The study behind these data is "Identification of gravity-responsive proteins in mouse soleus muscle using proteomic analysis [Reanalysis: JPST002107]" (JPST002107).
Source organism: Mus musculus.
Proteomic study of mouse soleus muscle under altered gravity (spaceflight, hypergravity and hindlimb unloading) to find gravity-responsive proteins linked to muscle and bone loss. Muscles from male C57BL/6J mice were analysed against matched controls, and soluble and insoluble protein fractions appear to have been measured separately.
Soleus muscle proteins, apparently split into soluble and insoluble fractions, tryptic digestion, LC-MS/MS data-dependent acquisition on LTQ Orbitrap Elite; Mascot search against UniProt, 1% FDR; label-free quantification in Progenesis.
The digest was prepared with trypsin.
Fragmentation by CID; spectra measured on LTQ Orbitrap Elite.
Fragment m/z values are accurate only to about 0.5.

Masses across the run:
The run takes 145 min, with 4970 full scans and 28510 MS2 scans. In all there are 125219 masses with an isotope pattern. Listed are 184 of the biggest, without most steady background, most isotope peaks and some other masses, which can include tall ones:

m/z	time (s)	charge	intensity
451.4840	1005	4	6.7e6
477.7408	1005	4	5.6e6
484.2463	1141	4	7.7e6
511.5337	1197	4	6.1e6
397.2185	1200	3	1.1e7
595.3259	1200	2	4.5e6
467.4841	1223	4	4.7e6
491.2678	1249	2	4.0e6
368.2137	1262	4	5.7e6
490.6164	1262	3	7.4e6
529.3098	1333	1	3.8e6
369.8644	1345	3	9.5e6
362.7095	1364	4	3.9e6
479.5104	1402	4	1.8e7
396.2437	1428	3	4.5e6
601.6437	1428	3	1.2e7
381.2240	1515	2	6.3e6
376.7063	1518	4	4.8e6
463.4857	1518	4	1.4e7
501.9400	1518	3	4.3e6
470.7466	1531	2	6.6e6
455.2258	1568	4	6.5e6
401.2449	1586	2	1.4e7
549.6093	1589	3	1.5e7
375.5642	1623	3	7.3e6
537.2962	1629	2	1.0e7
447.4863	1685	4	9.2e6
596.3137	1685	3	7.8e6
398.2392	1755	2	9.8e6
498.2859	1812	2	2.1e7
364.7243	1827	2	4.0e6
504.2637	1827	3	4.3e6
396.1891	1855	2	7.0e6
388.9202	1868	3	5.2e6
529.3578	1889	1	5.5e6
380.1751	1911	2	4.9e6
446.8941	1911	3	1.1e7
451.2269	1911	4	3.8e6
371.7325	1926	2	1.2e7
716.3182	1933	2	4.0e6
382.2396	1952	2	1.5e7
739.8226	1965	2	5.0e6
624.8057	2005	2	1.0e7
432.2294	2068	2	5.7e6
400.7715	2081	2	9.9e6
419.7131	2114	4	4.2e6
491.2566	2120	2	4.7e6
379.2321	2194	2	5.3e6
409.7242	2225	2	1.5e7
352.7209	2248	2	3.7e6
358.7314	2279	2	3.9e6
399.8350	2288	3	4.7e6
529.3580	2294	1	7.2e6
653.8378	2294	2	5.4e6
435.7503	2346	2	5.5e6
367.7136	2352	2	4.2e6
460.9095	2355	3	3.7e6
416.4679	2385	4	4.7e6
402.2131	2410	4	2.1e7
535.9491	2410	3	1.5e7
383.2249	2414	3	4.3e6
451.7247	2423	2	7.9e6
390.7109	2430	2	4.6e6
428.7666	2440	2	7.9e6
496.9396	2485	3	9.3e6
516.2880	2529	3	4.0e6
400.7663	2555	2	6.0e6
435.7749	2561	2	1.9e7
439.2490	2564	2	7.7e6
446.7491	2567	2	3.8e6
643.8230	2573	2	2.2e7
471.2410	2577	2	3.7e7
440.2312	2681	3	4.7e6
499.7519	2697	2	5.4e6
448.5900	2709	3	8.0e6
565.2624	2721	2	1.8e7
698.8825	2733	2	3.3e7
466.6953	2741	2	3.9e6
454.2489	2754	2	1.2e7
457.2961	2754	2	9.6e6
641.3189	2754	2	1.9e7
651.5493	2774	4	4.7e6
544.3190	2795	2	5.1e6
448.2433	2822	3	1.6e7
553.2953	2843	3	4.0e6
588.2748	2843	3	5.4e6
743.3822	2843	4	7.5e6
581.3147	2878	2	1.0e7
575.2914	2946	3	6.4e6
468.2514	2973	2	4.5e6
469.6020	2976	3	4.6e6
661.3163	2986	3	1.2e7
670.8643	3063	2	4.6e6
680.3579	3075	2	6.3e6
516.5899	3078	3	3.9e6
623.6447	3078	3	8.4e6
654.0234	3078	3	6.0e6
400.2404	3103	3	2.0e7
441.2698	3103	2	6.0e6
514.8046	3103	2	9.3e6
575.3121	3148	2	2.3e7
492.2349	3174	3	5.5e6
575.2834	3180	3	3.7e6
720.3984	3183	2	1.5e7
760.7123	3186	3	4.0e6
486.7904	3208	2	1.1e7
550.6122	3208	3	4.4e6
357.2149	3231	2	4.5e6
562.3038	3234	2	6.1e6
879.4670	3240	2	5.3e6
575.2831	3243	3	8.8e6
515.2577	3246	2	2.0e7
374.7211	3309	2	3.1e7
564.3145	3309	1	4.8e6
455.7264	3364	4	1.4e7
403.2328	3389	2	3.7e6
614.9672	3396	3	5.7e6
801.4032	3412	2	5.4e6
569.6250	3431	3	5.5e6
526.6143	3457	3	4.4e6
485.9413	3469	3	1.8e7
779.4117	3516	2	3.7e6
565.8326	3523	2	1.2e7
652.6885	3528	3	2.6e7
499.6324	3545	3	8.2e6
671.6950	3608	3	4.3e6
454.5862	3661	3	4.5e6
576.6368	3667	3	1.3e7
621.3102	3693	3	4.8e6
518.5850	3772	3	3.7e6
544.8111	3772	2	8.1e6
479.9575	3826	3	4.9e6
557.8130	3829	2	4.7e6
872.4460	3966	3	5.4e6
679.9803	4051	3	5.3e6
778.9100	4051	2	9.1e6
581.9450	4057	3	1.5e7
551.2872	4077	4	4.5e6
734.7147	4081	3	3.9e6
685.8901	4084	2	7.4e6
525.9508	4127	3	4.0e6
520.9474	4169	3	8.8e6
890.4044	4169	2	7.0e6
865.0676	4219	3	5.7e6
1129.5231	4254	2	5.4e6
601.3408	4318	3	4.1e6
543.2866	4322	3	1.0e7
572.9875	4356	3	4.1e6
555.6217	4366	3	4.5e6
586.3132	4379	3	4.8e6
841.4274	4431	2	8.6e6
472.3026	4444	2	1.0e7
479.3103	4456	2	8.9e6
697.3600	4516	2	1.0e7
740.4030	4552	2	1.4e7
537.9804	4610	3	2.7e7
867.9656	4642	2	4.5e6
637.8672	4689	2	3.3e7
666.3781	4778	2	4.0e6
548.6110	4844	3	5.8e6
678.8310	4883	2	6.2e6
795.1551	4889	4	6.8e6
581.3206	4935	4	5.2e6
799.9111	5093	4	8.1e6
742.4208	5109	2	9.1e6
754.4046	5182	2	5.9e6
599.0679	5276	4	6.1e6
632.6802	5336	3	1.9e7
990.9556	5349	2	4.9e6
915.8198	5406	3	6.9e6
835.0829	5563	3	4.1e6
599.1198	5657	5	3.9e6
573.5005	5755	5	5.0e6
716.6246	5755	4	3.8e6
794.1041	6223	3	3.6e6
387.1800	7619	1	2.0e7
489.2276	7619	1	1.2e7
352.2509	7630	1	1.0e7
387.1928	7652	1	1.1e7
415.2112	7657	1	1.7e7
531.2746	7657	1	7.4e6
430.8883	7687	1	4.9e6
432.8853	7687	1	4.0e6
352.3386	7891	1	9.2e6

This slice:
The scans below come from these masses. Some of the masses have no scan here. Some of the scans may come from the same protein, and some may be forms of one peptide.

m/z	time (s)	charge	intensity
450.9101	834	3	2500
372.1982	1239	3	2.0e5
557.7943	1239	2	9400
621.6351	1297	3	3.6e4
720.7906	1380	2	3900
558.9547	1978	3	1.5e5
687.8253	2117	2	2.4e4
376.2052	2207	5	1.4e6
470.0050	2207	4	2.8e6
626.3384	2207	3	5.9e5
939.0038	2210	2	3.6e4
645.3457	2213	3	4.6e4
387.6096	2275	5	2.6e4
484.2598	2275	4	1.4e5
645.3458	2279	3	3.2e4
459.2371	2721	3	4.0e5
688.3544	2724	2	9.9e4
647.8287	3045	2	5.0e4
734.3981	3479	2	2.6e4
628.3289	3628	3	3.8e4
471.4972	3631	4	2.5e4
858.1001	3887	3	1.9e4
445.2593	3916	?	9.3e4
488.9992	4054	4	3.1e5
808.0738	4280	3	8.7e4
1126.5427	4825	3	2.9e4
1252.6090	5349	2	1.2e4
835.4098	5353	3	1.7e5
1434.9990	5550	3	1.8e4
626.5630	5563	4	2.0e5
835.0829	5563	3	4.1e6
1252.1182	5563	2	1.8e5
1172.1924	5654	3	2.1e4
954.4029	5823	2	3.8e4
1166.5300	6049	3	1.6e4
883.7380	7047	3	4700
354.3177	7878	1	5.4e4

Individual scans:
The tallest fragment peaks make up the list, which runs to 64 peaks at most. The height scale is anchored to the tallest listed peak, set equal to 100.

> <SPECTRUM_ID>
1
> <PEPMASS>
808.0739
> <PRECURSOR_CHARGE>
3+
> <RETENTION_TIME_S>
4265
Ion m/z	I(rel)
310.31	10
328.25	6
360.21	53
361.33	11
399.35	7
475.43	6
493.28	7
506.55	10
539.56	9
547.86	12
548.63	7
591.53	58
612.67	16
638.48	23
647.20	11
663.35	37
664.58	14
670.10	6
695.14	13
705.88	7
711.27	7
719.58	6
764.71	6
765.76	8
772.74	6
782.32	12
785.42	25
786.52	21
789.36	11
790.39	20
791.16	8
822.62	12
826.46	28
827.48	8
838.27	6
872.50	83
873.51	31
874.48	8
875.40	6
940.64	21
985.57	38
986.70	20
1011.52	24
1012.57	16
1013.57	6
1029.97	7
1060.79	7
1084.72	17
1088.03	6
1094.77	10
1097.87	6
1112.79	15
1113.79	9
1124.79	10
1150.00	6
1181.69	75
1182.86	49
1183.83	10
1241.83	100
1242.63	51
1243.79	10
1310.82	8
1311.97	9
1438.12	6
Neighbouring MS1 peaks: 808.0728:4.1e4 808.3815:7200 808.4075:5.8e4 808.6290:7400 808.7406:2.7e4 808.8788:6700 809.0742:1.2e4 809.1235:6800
Interpretation: RLETYYNATEPVISFYDK(cam)R
Est. probability: 70%
Other candidates: nothing close
Peak labels:
1241.83: b10
872.50: y6
1181.69: y9
591.53: y9²⁺
360.21: y2
1182.86: y9 isotope
985.57: y7
663.35: b5
873.51: y6 isotope
826.46: b6
785.42: y5
1011.52: b8
638.48: y4
940.64: b7
986.70: y7 isotope
1084.72: y8
1112.79: b9
547.86: b9-H2O²⁺
361.33: y2 isotope
506.55: b8²⁺
1124.79: b18²⁺ or y18-H2O²⁺
1113.79: b9 isotope
827.48: b6 isotope
1310.82: y10
493.28: y7²⁺
399.35: b3
719.58: b12²⁺
670.10: b11²⁺
475.43: y3

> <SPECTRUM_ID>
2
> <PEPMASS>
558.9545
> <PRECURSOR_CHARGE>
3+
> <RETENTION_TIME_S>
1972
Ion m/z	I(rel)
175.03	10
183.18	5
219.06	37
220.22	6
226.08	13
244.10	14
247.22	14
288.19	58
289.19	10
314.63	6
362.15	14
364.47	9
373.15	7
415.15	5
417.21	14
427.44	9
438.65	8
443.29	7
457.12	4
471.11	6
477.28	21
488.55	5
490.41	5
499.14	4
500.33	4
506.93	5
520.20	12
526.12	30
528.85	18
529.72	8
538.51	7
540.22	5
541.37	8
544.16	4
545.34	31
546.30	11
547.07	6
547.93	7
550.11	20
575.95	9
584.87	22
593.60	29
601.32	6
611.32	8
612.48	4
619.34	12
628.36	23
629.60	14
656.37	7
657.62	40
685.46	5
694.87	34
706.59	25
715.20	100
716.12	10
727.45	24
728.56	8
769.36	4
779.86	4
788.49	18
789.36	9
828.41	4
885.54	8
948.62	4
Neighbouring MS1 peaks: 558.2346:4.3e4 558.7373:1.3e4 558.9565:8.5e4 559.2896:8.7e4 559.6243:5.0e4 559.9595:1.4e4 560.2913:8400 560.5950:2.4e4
Interpretation: VHPRK(cam)DGNSHSVER
Est. probability: 20%
Other candidates: VH(cam)PRKDGNSHSVER (prob. 15%); (cam)-VHPRKDGNSHSVER (prob. 15%); VHPRKD(cam)GNSHSVER (prob. 10%)
Too few site-determining ions to place the modification firmly.
Peak labels (first sequence):
219.06: b2-H2O
526.12: y13³⁺
593.60: y10²⁺ or b10²⁺
788.49: y13²⁺
175.03: y1
885.54: y8
443.29: y8²⁺
828.41: y7

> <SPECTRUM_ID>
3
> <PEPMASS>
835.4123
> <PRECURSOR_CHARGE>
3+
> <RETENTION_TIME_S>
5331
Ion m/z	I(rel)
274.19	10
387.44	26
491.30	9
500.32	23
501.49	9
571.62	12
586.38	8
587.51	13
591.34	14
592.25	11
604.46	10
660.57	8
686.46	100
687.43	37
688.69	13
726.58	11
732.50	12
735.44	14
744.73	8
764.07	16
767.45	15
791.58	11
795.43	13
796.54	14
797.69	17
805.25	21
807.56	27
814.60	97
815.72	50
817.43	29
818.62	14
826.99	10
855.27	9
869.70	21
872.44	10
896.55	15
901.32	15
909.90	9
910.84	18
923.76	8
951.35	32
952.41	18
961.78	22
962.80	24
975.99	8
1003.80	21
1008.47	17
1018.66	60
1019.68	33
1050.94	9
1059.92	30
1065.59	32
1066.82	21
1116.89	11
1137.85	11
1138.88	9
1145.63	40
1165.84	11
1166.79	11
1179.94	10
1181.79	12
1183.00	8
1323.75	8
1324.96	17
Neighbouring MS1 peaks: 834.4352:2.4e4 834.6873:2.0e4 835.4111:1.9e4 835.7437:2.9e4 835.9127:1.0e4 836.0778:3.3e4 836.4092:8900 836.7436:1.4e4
Interpretation: TNC(cam)DLYEKLGEYGFQN(deam)AILVR
Est. probability: 98%
Other candidates: nothing close
Peak labels:
686.46: y6
814.60: y7
1018.66: y9
815.72: y7 isotope
687.43: y6 isotope
1019.68: y9 isotope
951.35: y16²⁺
1059.92: b18²⁺
387.44: y3
500.32: y4
961.78: y8
869.70: y15²⁺
805.25: y14²⁺
767.45: b6
896.55: b7
591.34: y10²⁺
1181.79: y10
571.62: y5
1165.84: b20²⁺
604.46: b5
274.19: y2
501.49: y4 isotope
491.30: b4
909.90: b15²⁺
1323.75: b11
586.38: b5-H2O

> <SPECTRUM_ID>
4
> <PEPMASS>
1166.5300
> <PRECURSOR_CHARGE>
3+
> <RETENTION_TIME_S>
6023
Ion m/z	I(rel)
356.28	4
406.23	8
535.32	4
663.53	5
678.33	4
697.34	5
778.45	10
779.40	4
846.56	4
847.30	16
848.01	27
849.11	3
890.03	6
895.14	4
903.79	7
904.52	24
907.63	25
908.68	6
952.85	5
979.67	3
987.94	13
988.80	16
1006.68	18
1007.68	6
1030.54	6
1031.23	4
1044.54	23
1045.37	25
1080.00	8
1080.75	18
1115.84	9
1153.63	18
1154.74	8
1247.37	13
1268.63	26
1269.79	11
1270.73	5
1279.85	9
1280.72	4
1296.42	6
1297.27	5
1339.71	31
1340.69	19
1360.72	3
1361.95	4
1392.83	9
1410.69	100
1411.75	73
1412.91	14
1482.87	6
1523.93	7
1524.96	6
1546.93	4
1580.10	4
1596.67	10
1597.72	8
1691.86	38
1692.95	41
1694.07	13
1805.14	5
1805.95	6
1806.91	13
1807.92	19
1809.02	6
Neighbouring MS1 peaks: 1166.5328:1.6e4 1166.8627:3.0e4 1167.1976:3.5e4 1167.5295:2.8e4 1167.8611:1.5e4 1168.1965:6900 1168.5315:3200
Interpretation: AHC(cam)LSEVEHDTMPADLPAIAADFVEDQEVC(cam)K
Est. probability: 99%
Other candidates: nothing close
Peak labels:
1410.69: y12 or b12
1692.95: y15 isotope
1691.86: y15
1339.71: y11
1268.63: y10
907.63: y7 or b25³⁺
1044.54: b19²⁺ or y19²⁺
1340.69: y11 isotope
1006.68: y8
1153.63: y9
988.80: b27³⁺
847.30: b15²⁺
1806.91: b16
1269.79: y10 isotope
1596.67: b29²⁺
778.45: y6
1115.84: b21²⁺
1154.74: y9 isotope
1080.00: b20²⁺
406.23: y3
1523.93: y13
1805.95: y16 isotope
1524.96: y13 isotope
1007.68: y8 isotope
1296.42: b24²⁺
663.53: y5
1805.14: y16
846.56: y15²⁺
1546.93: b28²⁺
535.32: y4
1360.72: b25²⁺

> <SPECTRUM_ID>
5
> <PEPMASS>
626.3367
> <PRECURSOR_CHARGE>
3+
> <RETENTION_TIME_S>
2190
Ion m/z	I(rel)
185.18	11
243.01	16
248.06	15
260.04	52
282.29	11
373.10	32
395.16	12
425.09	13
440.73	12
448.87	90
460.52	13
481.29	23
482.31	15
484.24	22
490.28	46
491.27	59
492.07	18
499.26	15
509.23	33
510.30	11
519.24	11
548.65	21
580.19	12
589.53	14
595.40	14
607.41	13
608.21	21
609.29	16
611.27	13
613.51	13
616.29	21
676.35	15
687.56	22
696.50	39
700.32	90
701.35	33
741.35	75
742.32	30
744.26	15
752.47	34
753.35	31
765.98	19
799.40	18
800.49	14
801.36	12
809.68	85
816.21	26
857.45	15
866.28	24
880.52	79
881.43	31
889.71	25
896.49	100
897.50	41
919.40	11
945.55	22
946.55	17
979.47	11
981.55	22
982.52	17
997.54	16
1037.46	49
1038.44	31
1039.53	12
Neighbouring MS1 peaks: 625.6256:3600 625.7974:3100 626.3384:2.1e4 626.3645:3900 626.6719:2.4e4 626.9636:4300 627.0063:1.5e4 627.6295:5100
Interpretation: VC(cam)LLHEKTPVSEHVTK
Est. probability: 99%
Other candidates: nothing close
Peak labels:
896.49: y8
448.87: y8²⁺
700.32: y6
809.68: y14²⁺
880.52: b7
491.27: b8²⁺
260.04: b2
897.50: y8 isotope
696.50: y12²⁺
752.47: b6
701.35: y6 isotope
373.10: b3
881.43: b7 isotope
889.71: y15²⁺
866.28: b15²⁺
484.24: y4
981.55: b8
765.98: b13²⁺
799.40: y7
982.52: b8 isotope
997.54: y9
248.06: y2
499.26: y9²⁺
589.53: b10²⁺
595.40: y5-H2O or a5
613.51: y5

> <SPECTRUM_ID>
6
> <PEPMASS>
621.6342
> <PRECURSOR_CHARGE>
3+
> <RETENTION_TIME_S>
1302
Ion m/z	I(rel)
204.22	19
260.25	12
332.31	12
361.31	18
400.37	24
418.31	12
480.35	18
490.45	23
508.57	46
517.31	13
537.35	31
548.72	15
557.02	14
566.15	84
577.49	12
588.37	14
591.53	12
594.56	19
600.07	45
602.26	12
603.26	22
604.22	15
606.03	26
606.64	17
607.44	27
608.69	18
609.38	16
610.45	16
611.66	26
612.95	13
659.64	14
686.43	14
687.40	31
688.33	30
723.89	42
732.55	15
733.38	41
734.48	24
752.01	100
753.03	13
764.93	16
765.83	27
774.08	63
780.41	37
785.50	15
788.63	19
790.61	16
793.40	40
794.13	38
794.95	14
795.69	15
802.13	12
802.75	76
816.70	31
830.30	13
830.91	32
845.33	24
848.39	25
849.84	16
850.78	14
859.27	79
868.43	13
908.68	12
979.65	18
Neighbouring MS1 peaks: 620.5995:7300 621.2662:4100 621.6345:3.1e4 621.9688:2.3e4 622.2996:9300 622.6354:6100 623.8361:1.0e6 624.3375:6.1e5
Interpretation: not identified

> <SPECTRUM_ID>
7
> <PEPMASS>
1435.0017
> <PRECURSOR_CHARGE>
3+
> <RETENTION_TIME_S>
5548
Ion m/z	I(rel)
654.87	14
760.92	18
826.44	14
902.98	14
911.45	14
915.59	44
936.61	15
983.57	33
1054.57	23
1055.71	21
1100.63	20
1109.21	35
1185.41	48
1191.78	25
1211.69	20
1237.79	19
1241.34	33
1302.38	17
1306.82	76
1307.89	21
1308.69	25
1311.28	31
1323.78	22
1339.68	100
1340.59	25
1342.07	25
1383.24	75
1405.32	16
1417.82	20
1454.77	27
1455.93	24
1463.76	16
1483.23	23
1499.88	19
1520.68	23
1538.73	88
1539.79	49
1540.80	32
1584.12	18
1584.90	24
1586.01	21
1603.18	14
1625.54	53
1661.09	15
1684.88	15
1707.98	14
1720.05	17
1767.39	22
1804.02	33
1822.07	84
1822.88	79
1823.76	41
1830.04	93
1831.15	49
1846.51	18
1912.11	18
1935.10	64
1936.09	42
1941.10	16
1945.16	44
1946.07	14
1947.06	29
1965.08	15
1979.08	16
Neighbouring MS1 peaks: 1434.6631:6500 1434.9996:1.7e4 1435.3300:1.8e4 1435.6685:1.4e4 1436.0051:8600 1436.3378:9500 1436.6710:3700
Interpretation: KAHC(cam)LSEVEHDTMPADLPAIAADFVEDQ(deam)EVC(cam)KNYAEAK
Est. probability: 20%
Other candidates: KAHC(cam)LSEVEHDTMPADLPAIAADFVEDQEVC(cam)KNYAEAK as its M+1 isotope (prob. 10%)
Deamidation and a 13C precursor both add about 1 Da.
Peak labels (first sequence):
1538.73: b13
1822.07: b16
1822.88: b16 isotope
1306.82: b11
1383.24: y25²⁺
1935.10: b17
1625.54: y29²⁺
1539.79: b13 isotope
1185.41: y21²⁺
1936.09: b17 isotope
983.57: y8
1804.02: y32²⁺
1191.78: b10
1584.90: y13
1054.57: b9
1323.78: y11-NH3
1586.01: y13 isotope
1307.89: b11 isotope
1211.69: y10
1979.08: b35²⁺
1661.09: b30²⁺
826.44: b7
911.45: b16²⁺

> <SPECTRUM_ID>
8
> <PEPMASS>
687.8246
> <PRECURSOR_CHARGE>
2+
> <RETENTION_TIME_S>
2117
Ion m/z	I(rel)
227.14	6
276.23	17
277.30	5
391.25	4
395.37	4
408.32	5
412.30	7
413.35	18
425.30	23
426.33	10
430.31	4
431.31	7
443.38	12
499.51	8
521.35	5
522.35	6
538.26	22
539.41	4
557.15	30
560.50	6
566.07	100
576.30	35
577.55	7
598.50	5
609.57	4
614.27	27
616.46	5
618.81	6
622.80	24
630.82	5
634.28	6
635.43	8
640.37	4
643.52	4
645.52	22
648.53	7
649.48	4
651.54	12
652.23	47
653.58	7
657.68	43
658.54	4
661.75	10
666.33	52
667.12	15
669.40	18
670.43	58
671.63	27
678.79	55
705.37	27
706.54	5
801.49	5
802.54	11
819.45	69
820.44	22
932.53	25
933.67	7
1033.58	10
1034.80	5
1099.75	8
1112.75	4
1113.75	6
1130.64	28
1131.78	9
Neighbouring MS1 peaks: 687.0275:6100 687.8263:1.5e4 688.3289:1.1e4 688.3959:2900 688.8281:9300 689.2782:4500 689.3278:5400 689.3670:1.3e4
Interpretation: (carb)-SNPTLNEYHTR
Est. probability: 90%
Other candidates: nothing close
Peak labels:
566.07: y9²⁺
819.45: y6
670.43: b6
678.79: precursor-H2O²⁺
576.30: y4
1130.64: y9
671.63: b6 isotope
705.37: y5
932.53: y7
622.80: y10²⁺
425.30: b4-H2O
820.44: y6 isotope
538.26: b5-H2O
413.35: y3
276.23: y2
443.38: b4
1033.58: y8
1131.78: y9 isotope
933.67: y7 isotope
227.14: b2-H2O
706.54: y5 isotope
801.49: y6-H2O
395.37: y3-H2O
1112.75: y9-H2O

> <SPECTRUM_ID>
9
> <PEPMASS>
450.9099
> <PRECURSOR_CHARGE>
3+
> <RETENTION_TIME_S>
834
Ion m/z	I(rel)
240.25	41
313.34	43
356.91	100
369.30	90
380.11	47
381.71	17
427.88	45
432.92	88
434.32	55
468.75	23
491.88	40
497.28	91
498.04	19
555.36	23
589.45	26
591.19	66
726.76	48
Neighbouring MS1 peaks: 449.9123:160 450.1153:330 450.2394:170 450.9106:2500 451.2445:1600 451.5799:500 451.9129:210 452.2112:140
Interpretation: AVDRFHKQHGR
Est. probability: 99%
Other candidates: nothing close
Peak labels:
497.28: y4
369.30: y3
591.19: y9²⁺
427.88: b7²⁺
313.34: y5²⁺
491.88: b8²⁺
589.45: b5
381.71: y6²⁺

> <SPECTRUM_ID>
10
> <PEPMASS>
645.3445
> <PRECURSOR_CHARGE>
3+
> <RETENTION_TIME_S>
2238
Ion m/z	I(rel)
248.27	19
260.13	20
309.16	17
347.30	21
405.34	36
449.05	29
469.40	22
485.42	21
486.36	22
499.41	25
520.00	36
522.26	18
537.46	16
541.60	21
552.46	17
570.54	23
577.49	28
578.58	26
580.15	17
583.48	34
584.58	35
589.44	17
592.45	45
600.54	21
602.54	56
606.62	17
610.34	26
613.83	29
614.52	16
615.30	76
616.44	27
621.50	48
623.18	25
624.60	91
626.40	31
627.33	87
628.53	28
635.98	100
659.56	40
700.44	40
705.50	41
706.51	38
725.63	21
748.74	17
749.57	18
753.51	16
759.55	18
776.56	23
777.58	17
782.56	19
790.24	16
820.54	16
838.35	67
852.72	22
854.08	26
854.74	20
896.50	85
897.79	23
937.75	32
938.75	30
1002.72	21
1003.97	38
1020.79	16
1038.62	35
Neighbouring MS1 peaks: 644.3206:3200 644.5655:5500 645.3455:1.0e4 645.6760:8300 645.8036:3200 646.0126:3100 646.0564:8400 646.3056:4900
Interpretation: VC(cam)LLHEK(cam)TPVSEHVTK
Est. probability: 40%
Other candidates: VC(cam)LLHE(cam)KTPVSEHVTK (prob. 15%); VC(cam)LLH(cam)EKTPVSEHVTK (prob. 15%)
Too few site-determining ions to place the modification firmly.
Peak labels (first sequence):
896.50: y8
838.35: y14²⁺
700.44: y6
520.00: b8²⁺
1038.62: b8
449.05: y8²⁺
499.41: y9²⁺
469.40: b7²⁺
486.36: b4
347.30: y3
260.13: b2
248.27: y2

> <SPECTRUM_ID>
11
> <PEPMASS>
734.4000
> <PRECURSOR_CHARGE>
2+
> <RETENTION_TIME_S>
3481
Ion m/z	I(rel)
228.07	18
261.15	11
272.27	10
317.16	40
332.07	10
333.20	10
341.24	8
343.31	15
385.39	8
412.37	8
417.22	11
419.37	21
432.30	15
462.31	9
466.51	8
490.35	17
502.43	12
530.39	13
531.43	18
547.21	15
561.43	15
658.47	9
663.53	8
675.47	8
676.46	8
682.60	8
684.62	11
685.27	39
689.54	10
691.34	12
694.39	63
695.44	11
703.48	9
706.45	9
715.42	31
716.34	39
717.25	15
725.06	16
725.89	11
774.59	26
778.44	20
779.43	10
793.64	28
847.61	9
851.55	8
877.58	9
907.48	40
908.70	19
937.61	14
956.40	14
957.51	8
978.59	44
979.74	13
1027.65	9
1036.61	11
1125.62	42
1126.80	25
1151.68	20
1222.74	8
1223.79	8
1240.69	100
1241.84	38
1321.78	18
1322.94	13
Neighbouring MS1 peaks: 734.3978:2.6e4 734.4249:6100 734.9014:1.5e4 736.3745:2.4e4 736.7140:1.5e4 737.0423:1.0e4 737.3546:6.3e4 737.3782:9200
Interpretation: VKDFANVYVDAVK
Est. probability: 99%
Other candidates: nothing close
Peak labels:
1240.69: y11
694.39: y6
978.59: y9
1125.62: y10
907.48: y8
317.16: y3
685.27: y12²⁺
1241.84: y11 isotope
793.64: y7
774.59: b7
1126.80: y10 isotope
1151.68: b10
1321.78: b12
531.43: y5
490.35: b4
432.30: y4
343.31: b3
561.43: b5
937.61: b8
979.74: y9 isotope
1322.94: b12 isotope
695.44: y6 isotope
1036.61: b9
462.31: a4
658.47: b6-NH3
1222.74: b11
675.47: b6
1223.79: b11 isotope

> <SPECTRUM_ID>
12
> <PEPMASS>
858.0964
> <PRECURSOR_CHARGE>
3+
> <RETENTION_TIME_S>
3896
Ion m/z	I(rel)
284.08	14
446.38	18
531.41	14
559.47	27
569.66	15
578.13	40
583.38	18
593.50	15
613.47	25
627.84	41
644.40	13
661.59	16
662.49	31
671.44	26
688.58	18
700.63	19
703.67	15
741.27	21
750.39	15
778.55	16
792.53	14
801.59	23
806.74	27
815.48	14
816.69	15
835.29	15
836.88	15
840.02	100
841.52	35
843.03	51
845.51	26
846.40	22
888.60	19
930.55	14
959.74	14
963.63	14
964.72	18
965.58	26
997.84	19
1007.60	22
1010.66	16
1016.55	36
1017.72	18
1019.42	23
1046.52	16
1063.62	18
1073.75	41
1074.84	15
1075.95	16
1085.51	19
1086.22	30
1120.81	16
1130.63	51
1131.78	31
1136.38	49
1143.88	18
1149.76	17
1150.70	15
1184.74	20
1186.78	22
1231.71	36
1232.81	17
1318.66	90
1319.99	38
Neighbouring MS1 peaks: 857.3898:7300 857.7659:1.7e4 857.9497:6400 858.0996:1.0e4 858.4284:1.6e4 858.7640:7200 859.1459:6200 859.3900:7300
Interpretation: WNTEDK(cm)VSHVSTGGGASLELLEGK
Est. probability: 35%
Other candidates: nothing close
Peak labels:
1318.66: y14
1130.63: y12
843.03: b16²⁺
1136.38: y22²⁺
627.84: b10²⁺
1073.75: y11
578.13: b9²⁺
1016.55: y10
1231.71: y13
1131.78: y12 isotope
1086.22: y21²⁺
559.47: y5
671.44: b11²⁺ or y6-NH3
801.59: y7
1007.60: b19²⁺
888.60: y8
446.38: y4
1017.72: y10 isotope
688.58: y6
1232.81: y13 isotope
1120.81: b21²⁺
1074.84: y11 isotope
750.39: b13²⁺
284.08: b2-NH3
959.74: y9
531.41: b4

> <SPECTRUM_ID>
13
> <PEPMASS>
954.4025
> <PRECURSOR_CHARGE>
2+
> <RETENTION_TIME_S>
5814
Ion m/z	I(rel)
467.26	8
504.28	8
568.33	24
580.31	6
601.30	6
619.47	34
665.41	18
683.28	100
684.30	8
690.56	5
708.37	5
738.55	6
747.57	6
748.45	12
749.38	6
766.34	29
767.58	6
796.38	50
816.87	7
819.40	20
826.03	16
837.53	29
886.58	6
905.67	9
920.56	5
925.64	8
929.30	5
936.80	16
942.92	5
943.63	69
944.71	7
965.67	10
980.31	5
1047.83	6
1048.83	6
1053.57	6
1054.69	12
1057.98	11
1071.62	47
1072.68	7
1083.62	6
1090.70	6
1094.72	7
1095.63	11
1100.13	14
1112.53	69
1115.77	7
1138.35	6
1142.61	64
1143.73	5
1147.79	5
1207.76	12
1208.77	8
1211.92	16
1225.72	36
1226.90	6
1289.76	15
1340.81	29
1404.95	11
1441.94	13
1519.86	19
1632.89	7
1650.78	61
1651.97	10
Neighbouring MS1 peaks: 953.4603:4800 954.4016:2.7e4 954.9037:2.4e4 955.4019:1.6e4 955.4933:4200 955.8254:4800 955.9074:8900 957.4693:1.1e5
Interpretation: (cam)-TVMDDFAQFLDTC(cam)C(cam)K
Est. probability: 65%
Other candidates: nothing close
Peak labels:
683.28: y5
1112.53: b9
943.63: y7
1142.61: y9
1650.78: y13
796.38: y6
1071.62: y8
1225.72: b10
619.47: b5
1340.81: b11
766.34: b6
837.53: b7
568.33: y4
819.40: b7-H2O
1519.86: y12
665.41: y5-H2O
826.03: y13²⁺
1289.76: y10
1441.94: b12
748.45: b6-H2O
1207.76: b10-H2O
1054.69: y8-NH3
1095.63: b9-NH3
1404.95: y11
1651.97: y13 isotope
965.67: b8
684.30: y5 isotope
467.26: y3
925.64: y7-H2O
504.28: b4
1094.72: b9-H2O
1632.89: y13-H2O
944.71: y7 isotope
1072.68: y8 isotope
1226.90: b10 isotope
1053.57: y8-H2O
738.55: a6
749.38: b6-H2O isotope
601.30: b5-H2O
1143.73: y9 isotope

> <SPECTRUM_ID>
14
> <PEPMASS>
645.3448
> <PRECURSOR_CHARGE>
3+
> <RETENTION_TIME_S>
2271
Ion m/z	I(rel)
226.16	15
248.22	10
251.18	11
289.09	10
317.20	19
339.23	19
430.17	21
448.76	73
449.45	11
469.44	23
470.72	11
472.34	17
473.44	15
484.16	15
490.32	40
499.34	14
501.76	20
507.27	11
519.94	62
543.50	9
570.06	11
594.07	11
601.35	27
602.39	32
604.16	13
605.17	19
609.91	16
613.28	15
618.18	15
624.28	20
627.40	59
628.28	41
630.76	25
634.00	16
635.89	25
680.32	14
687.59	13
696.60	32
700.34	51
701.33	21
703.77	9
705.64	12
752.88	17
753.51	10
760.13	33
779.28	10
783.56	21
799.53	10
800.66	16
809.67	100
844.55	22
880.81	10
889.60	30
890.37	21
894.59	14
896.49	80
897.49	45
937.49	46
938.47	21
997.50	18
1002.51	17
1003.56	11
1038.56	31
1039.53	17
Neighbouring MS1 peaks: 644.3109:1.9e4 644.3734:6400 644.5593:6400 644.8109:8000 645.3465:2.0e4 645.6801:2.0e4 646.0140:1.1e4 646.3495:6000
Against scan 5, the neutral mass is about 57.02 Da heavier. Recurring here: that scan's y7, y8, y8²⁺, y9, y9²⁺, y12²⁺, y14²⁺ and y15²⁺. Shifted by that mass, divided by the ion's charge: scan 5's b2 to 317.20, b3 to 430.17, b7 to 937.49, b8 to 1038.56, b8²⁺ to 519.94.
Interpretation: (cam)-VC(cam)LLHEKTPVSEHVTK
Est. probability: 90%
Other candidates: nothing close
Peak labels:
809.67: y14²⁺
896.49: y8
448.76: y8²⁺
519.94: b8²⁺
700.34: y6
937.49: b7
897.49: y8 isotope
696.60: y12²⁺
1038.56: b8
889.60: y15²⁺
469.44: b7²⁺
938.47: b7 isotope
430.17: b3
701.33: y6 isotope
317.20: b2
997.50: y9
752.88: y13²⁺
1039.53: b8 isotope
613.28: y5
894.59: b15²⁺
499.34: y9²⁺
680.32: b5
289.09: a2
799.53: y7
248.22: y2

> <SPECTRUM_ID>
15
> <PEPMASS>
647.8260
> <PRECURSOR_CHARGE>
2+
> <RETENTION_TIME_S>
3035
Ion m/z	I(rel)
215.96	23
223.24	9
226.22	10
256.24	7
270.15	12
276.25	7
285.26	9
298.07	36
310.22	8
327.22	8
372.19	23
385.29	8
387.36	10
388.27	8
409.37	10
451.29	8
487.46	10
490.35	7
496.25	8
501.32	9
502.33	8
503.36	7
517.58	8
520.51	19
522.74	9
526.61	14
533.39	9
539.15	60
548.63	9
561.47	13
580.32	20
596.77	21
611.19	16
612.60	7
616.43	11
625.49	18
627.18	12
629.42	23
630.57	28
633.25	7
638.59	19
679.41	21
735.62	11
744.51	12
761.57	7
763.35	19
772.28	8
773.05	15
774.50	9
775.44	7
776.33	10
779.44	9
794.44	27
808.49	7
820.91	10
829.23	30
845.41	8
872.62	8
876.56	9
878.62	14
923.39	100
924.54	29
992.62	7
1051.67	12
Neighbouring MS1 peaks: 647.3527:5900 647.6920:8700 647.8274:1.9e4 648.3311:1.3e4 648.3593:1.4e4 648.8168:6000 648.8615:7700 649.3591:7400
Interpretation: (cam)-WKEDVELYR
Est. probability: 85%
Other candidates: nothing close
Peak labels:
923.39: y7
924.54: y7 isotope
794.44: y6
372.19: b2
679.41: y5
580.32: y4
1051.67: y8
616.43: b4
501.32: b3
451.29: y3

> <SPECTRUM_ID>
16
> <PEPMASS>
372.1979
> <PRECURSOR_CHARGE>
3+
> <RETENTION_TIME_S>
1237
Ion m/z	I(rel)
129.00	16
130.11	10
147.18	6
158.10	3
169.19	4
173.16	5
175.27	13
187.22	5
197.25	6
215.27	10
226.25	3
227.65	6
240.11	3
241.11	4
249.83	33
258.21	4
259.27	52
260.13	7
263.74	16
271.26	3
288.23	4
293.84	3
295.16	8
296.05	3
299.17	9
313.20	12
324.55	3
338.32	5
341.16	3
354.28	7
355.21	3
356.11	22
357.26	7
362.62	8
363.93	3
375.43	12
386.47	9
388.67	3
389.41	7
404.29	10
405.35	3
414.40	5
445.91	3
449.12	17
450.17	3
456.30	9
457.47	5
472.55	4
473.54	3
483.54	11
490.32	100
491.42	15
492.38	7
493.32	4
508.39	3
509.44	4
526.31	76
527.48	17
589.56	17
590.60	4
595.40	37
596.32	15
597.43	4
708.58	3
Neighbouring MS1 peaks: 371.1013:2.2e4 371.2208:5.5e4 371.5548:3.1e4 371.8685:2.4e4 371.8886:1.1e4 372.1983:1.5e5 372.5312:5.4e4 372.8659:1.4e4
Interpretation: MRTHVDSLR
Est. probability: 99%
Other candidates: nothing close
Peak labels:
490.32: y4
526.31: b4
527.48: b4 isotope
589.56: y5
263.74: b4²⁺
491.42: y4 isotope
175.27: y1
313.20: b5²⁺
375.43: y3
483.54: y8-H2O²⁺
389.41: b3
590.60: y5 isotope
363.93: y6²⁺

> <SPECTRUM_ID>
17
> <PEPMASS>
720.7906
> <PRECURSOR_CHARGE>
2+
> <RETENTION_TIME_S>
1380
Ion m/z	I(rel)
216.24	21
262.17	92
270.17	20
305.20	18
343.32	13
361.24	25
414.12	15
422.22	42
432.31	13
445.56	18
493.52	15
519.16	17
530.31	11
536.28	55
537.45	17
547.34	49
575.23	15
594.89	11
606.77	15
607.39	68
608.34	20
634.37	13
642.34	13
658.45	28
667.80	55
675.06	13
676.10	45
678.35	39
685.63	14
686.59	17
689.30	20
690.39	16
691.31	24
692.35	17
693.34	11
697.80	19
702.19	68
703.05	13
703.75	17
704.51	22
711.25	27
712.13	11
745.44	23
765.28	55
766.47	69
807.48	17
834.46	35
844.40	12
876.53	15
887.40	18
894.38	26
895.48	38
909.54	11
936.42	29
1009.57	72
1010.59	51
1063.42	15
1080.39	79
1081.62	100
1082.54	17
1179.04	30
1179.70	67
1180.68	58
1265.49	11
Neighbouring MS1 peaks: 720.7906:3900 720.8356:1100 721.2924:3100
Interpretation: TC(cam)VADESAANC(cam)DK
Est. probability: 99%
Other candidates: nothing close
Peak labels:
262.17: y2 or b2
1080.39: y10
1009.57: y9
607.39: y5
1179.70: y11
1180.68: y11 isotope
536.28: y4
765.28: y7
1010.59: y9 isotope
547.34: b5
676.10: b6
422.22: y3
678.35: y6
834.46: b8
658.45: b6-H2O
894.38: y8
361.24: b3
745.44: b7-H2O
608.34: y5 isotope
887.40: b9-H2O
519.16: y4-NH3 or a5
537.45: y4 isotope
1063.42: y10-NH3
414.12: b4-H2O
432.31: b4
343.32: b3-H2O

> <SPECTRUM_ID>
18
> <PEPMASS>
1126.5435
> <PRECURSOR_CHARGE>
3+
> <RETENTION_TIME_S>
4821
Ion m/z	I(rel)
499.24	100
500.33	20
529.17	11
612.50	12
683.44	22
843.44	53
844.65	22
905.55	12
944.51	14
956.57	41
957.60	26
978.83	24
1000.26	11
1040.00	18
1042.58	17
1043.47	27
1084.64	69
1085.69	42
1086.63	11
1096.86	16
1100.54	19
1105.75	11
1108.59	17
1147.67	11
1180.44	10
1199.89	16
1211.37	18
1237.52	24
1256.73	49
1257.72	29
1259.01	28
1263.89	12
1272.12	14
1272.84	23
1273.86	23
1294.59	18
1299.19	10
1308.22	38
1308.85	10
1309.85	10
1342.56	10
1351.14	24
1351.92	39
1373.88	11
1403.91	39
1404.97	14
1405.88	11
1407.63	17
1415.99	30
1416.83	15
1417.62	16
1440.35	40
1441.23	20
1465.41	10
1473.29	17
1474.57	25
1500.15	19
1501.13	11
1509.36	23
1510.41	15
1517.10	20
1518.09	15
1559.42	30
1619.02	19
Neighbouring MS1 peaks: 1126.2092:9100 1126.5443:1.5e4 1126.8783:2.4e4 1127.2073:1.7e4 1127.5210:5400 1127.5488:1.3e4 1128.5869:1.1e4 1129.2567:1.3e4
Interpretation: no peptide assigned

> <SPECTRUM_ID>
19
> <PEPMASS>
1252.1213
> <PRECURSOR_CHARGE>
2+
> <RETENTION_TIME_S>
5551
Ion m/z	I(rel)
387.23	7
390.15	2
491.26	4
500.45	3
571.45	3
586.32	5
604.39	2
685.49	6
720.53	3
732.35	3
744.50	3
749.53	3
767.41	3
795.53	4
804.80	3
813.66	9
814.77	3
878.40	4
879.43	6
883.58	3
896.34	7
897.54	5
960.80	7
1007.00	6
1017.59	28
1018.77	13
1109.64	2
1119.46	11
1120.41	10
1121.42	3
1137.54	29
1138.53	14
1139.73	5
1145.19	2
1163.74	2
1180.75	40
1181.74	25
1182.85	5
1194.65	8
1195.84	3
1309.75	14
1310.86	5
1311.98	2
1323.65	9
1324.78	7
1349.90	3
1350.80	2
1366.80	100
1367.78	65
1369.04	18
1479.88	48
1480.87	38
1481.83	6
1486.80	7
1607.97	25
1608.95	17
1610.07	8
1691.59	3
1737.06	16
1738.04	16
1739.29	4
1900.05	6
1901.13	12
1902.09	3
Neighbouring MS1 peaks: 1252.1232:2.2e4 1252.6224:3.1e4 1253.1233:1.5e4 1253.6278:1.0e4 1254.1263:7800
Compared with scan 3, this peptide measures about 0.99 Da lighter. Recurring here: scan 3's b4, b5, b6, b7, b11, y3, y4 and y5.
Interpretation: TNC(cam)DLYEKLGEYGFQNAILVR
Est. probability: 99%
Other candidates: nothing close
Peak labels:
1366.80: y12
1367.78: y12 isotope
1479.88: y13
1180.75: y10
1480.87: y13 isotope
1137.54: b9
1017.59: y9
1181.74: y10 isotope
1607.97: y14
1608.95: y14 isotope
1738.04: y15 isotope
1737.06: y15
1309.75: y11
1138.53: b9 isotope
1018.77: y9 isotope
1119.46: b9-H2O
1120.41: b9-H2O isotope
1323.65: b11
813.66: y7
1194.65: b10
387.23: y3
960.80: y8
1324.78: b11 isotope
1486.80: b12
896.34: b7
685.49: y6
1900.05: y16
879.43: b7-NH3
1310.86: y11 isotope
586.32: b5-H2O
491.26: b4
878.40: b7-H2O
500.45: y4
571.45: y5
767.41: b6
1349.90: y12-NH3
814.77: y7 isotope
1195.84: b10 isotope
1163.74: y10-NH3
604.39: b5
1350.80: y12-NH3 isotope
1109.64: a9

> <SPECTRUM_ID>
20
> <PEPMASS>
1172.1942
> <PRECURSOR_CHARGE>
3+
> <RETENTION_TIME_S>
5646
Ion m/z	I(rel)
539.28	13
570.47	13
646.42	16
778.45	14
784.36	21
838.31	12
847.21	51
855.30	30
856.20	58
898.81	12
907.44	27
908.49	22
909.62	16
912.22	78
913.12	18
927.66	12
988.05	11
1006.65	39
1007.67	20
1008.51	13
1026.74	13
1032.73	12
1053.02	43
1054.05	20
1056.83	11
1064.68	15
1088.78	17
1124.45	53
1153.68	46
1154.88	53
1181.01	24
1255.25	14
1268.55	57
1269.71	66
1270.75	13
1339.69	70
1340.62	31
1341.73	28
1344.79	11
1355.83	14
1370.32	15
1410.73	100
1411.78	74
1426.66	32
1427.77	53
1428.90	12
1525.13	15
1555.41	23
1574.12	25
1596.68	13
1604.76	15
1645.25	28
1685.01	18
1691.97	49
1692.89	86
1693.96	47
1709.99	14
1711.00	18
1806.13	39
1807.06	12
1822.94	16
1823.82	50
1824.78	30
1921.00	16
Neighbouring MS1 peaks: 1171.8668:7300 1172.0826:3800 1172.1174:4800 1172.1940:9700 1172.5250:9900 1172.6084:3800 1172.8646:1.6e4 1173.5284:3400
Interpretation: no peptide assigned

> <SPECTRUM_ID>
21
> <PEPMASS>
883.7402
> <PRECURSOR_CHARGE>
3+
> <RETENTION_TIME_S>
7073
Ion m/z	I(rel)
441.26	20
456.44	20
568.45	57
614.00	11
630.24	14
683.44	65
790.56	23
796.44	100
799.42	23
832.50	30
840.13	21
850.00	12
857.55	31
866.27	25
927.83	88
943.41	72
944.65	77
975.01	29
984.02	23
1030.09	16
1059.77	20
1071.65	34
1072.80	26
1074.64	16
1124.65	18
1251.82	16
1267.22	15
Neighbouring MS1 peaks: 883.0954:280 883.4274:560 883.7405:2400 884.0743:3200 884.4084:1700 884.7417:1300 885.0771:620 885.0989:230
Interpretation: ATAEQLK(cam)TVMDDFAQFLDTC(cam)C(cam)K
Est. probability: 15%
Other candidates: (cam)-ATAEQLKTVMDDFAQFLDTC(cam)C(cam)K (prob. 10%)
Too few site-determining ions to place the modification firmly.
Peak labels (first sequence):
796.44: y6
927.83: b16²⁺
943.41: y7
683.44: y5
568.45: y4
1071.65: y8
975.01: b17-H2O²⁺
1072.80: y8 isotope
984.02: b17²⁺
799.42: b7
1124.65: y9-H2O

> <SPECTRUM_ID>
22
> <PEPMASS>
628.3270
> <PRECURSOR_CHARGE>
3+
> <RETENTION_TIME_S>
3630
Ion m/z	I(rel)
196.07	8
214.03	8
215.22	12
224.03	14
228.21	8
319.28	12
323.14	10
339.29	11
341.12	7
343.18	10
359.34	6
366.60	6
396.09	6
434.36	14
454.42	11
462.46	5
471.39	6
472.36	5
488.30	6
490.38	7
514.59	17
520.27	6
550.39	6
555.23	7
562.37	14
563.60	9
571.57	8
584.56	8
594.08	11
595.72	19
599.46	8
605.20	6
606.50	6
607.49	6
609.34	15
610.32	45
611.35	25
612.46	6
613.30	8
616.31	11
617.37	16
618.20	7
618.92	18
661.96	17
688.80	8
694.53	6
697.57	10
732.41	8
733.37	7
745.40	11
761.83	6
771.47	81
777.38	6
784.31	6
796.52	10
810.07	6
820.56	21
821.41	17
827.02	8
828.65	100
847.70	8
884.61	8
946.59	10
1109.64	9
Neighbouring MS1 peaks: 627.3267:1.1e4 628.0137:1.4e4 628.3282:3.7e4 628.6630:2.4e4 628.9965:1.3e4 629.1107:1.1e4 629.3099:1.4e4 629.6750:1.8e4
Relative to scan 11, this peptide measures about 415.17 Da heavier. Shared peaks include that scan's b3 and b4. Shifted by that mass: that scan's y3 to 732.41 (y7 here), y5 to 946.59 (y9 here), y6 to 1109.64 (y10 here).
Interpretation: VKDFANVYVDAVKDSGR
Est. probability: 99%
Other candidates: nothing close
Peak labels:
828.65: y15²⁺
514.59: y14³⁺
562.37: y5
434.36: y4
319.28: y3
215.22: y2-NH3
343.18: b3
946.59: y9
697.57: y13²⁺
1109.64: y10
732.41: y7
228.21: b2
490.38: b4
555.23: y10²⁺
605.20: y11²⁺

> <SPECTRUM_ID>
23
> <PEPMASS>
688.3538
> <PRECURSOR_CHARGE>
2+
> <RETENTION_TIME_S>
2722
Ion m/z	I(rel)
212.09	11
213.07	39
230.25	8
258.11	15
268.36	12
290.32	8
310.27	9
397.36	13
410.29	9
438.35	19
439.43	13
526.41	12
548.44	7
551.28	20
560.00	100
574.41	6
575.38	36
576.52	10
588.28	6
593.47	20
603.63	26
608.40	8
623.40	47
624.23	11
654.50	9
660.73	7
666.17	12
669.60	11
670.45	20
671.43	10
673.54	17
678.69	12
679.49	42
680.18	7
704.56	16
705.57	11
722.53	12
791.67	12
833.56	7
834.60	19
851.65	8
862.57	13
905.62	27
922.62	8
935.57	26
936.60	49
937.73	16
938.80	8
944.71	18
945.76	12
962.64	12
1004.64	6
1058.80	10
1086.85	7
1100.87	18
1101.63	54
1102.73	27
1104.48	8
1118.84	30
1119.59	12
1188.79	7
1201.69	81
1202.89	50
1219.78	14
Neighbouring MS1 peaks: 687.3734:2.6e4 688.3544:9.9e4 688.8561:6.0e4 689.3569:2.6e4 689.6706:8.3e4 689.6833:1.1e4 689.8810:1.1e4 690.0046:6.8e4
Interpretation: (cam)-LSPVAEEFRDR
Est. probability: 85%
Other candidates: nothing close
Peak labels:
560.00: y9²⁺
1201.69: b10
1202.89: b10 isotope
679.49: precursor-H2O²⁺
575.38: y4-H2O
1118.84: y9
603.63: y10²⁺
593.47: y4
258.11: b2
722.53: y5
576.52: y4-H2O isotope
654.50: b6
230.25: a2
851.65: y6
290.32: y2
922.62: y7
1086.85: b9
833.56: y6-H2O
1188.79: y10-NH3
1004.64: y8-NH3

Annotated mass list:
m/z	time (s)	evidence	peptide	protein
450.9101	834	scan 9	AVDRFHKQHGR	Nae1
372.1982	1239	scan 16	MRTHVDSLR	Apoa1
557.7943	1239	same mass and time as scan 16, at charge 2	MRTHVDSLR	Apoa1
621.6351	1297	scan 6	unlabelled	-
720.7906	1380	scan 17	TC(cam)VADESAANC(cam)DK	Alb
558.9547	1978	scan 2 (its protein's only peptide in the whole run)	VHPRK(cam)DGNSHSVER (only a guess)	Pbxip1, if the peptide is right (rests on one peptide)
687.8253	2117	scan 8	(carb)-SNPTLNEYHTR	Apoa1
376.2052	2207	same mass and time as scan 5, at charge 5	VC(cam)LLHEKTPVSEHVTK	Alb
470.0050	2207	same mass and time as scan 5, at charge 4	VC(cam)LLHEKTPVSEHVTK	Alb
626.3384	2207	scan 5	VC(cam)LLHEKTPVSEHVTK	Alb
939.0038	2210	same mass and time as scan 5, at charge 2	VC(cam)LLHEKTPVSEHVTK	Alb
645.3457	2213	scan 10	VC(cam)LLHEK(cam)TPVSEHVTK (only a guess)	Alb, if the peptide is right
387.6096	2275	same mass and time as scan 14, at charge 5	(cam)-VC(cam)LLHEKTPVSEHVTK	Alb
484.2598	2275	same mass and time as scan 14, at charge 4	(cam)-VC(cam)LLHEKTPVSEHVTK	Alb
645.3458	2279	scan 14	(cam)-VC(cam)LLHEKTPVSEHVTK	Alb
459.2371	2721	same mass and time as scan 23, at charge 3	(cam)-LSPVAEEFRDR	Apoa1
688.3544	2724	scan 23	(cam)-LSPVAEEFRDR	Apoa1
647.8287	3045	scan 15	(cam)-WKEDVELYR	Apoa1
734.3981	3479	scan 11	VKDFANVYVDAVK	Apoa1
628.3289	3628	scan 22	VKDFANVYVDAVKDSGR	Apoa1
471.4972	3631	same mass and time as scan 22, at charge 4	VKDFANVYVDAVKDSGR	Apoa1
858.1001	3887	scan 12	WNTEDK(cm)VSHVSTGGGASLELLEGK (only a guess)	Pgk1, if the peptide is right
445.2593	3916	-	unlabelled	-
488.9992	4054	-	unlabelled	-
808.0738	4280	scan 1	RLETYYNATEPVISFYDK(cam)R (uncertain)	Ak1, if the peptide is right
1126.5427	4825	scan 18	unlabelled	-
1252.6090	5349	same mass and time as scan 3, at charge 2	TNC(cam)DLYEKLGEYGFQN(deam)AILVR	Alb
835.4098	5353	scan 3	TNC(cam)DLYEKLGEYGFQN(deam)AILVR	Alb
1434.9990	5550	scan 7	KAHC(cam)LSEVEHDTMPADLPAIAADFVEDQ(deam)EVC(cam)KNYAEAK (only a guess)	Alb, if the peptide is right
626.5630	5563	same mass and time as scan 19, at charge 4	TNC(cam)DLYEKLGEYGFQNAILVR	Alb
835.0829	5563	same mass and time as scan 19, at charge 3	TNC(cam)DLYEKLGEYGFQNAILVR	Alb
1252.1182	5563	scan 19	TNC(cam)DLYEKLGEYGFQNAILVR	Alb
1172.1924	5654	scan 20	unlabelled	-
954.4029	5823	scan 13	(cam)-TVMDDFAQFLDTC(cam)C(cam)K (uncertain)	Alb, if the peptide is right
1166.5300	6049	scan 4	AHC(cam)LSEVEHDTMPADLPAIAADFVEDQEVC(cam)K	Alb
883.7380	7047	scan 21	ATAEQLK(cam)TVMDDFAQFLDTC(cam)C(cam)K (only a guess)	Alb, if the peptide is right
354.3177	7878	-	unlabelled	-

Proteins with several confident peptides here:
- Scans 3, 4, 5, 14, 17 and 19: 4 peptides of Albumin (Alb, P07724). These scans cover residues 76-88, 311-341, 414-434 and 484-499 of its 608 residues. Scans 7, 10, 13 and 21 may belong here too.
- Scans 8, 11, 15, 16, 22 and 23: 6 peptides of Apolipoprotein A-I (Apoa1, Q00623). These scans cover residues 34-50, 131-139, 164-183 and 206-216 of its 264 residues.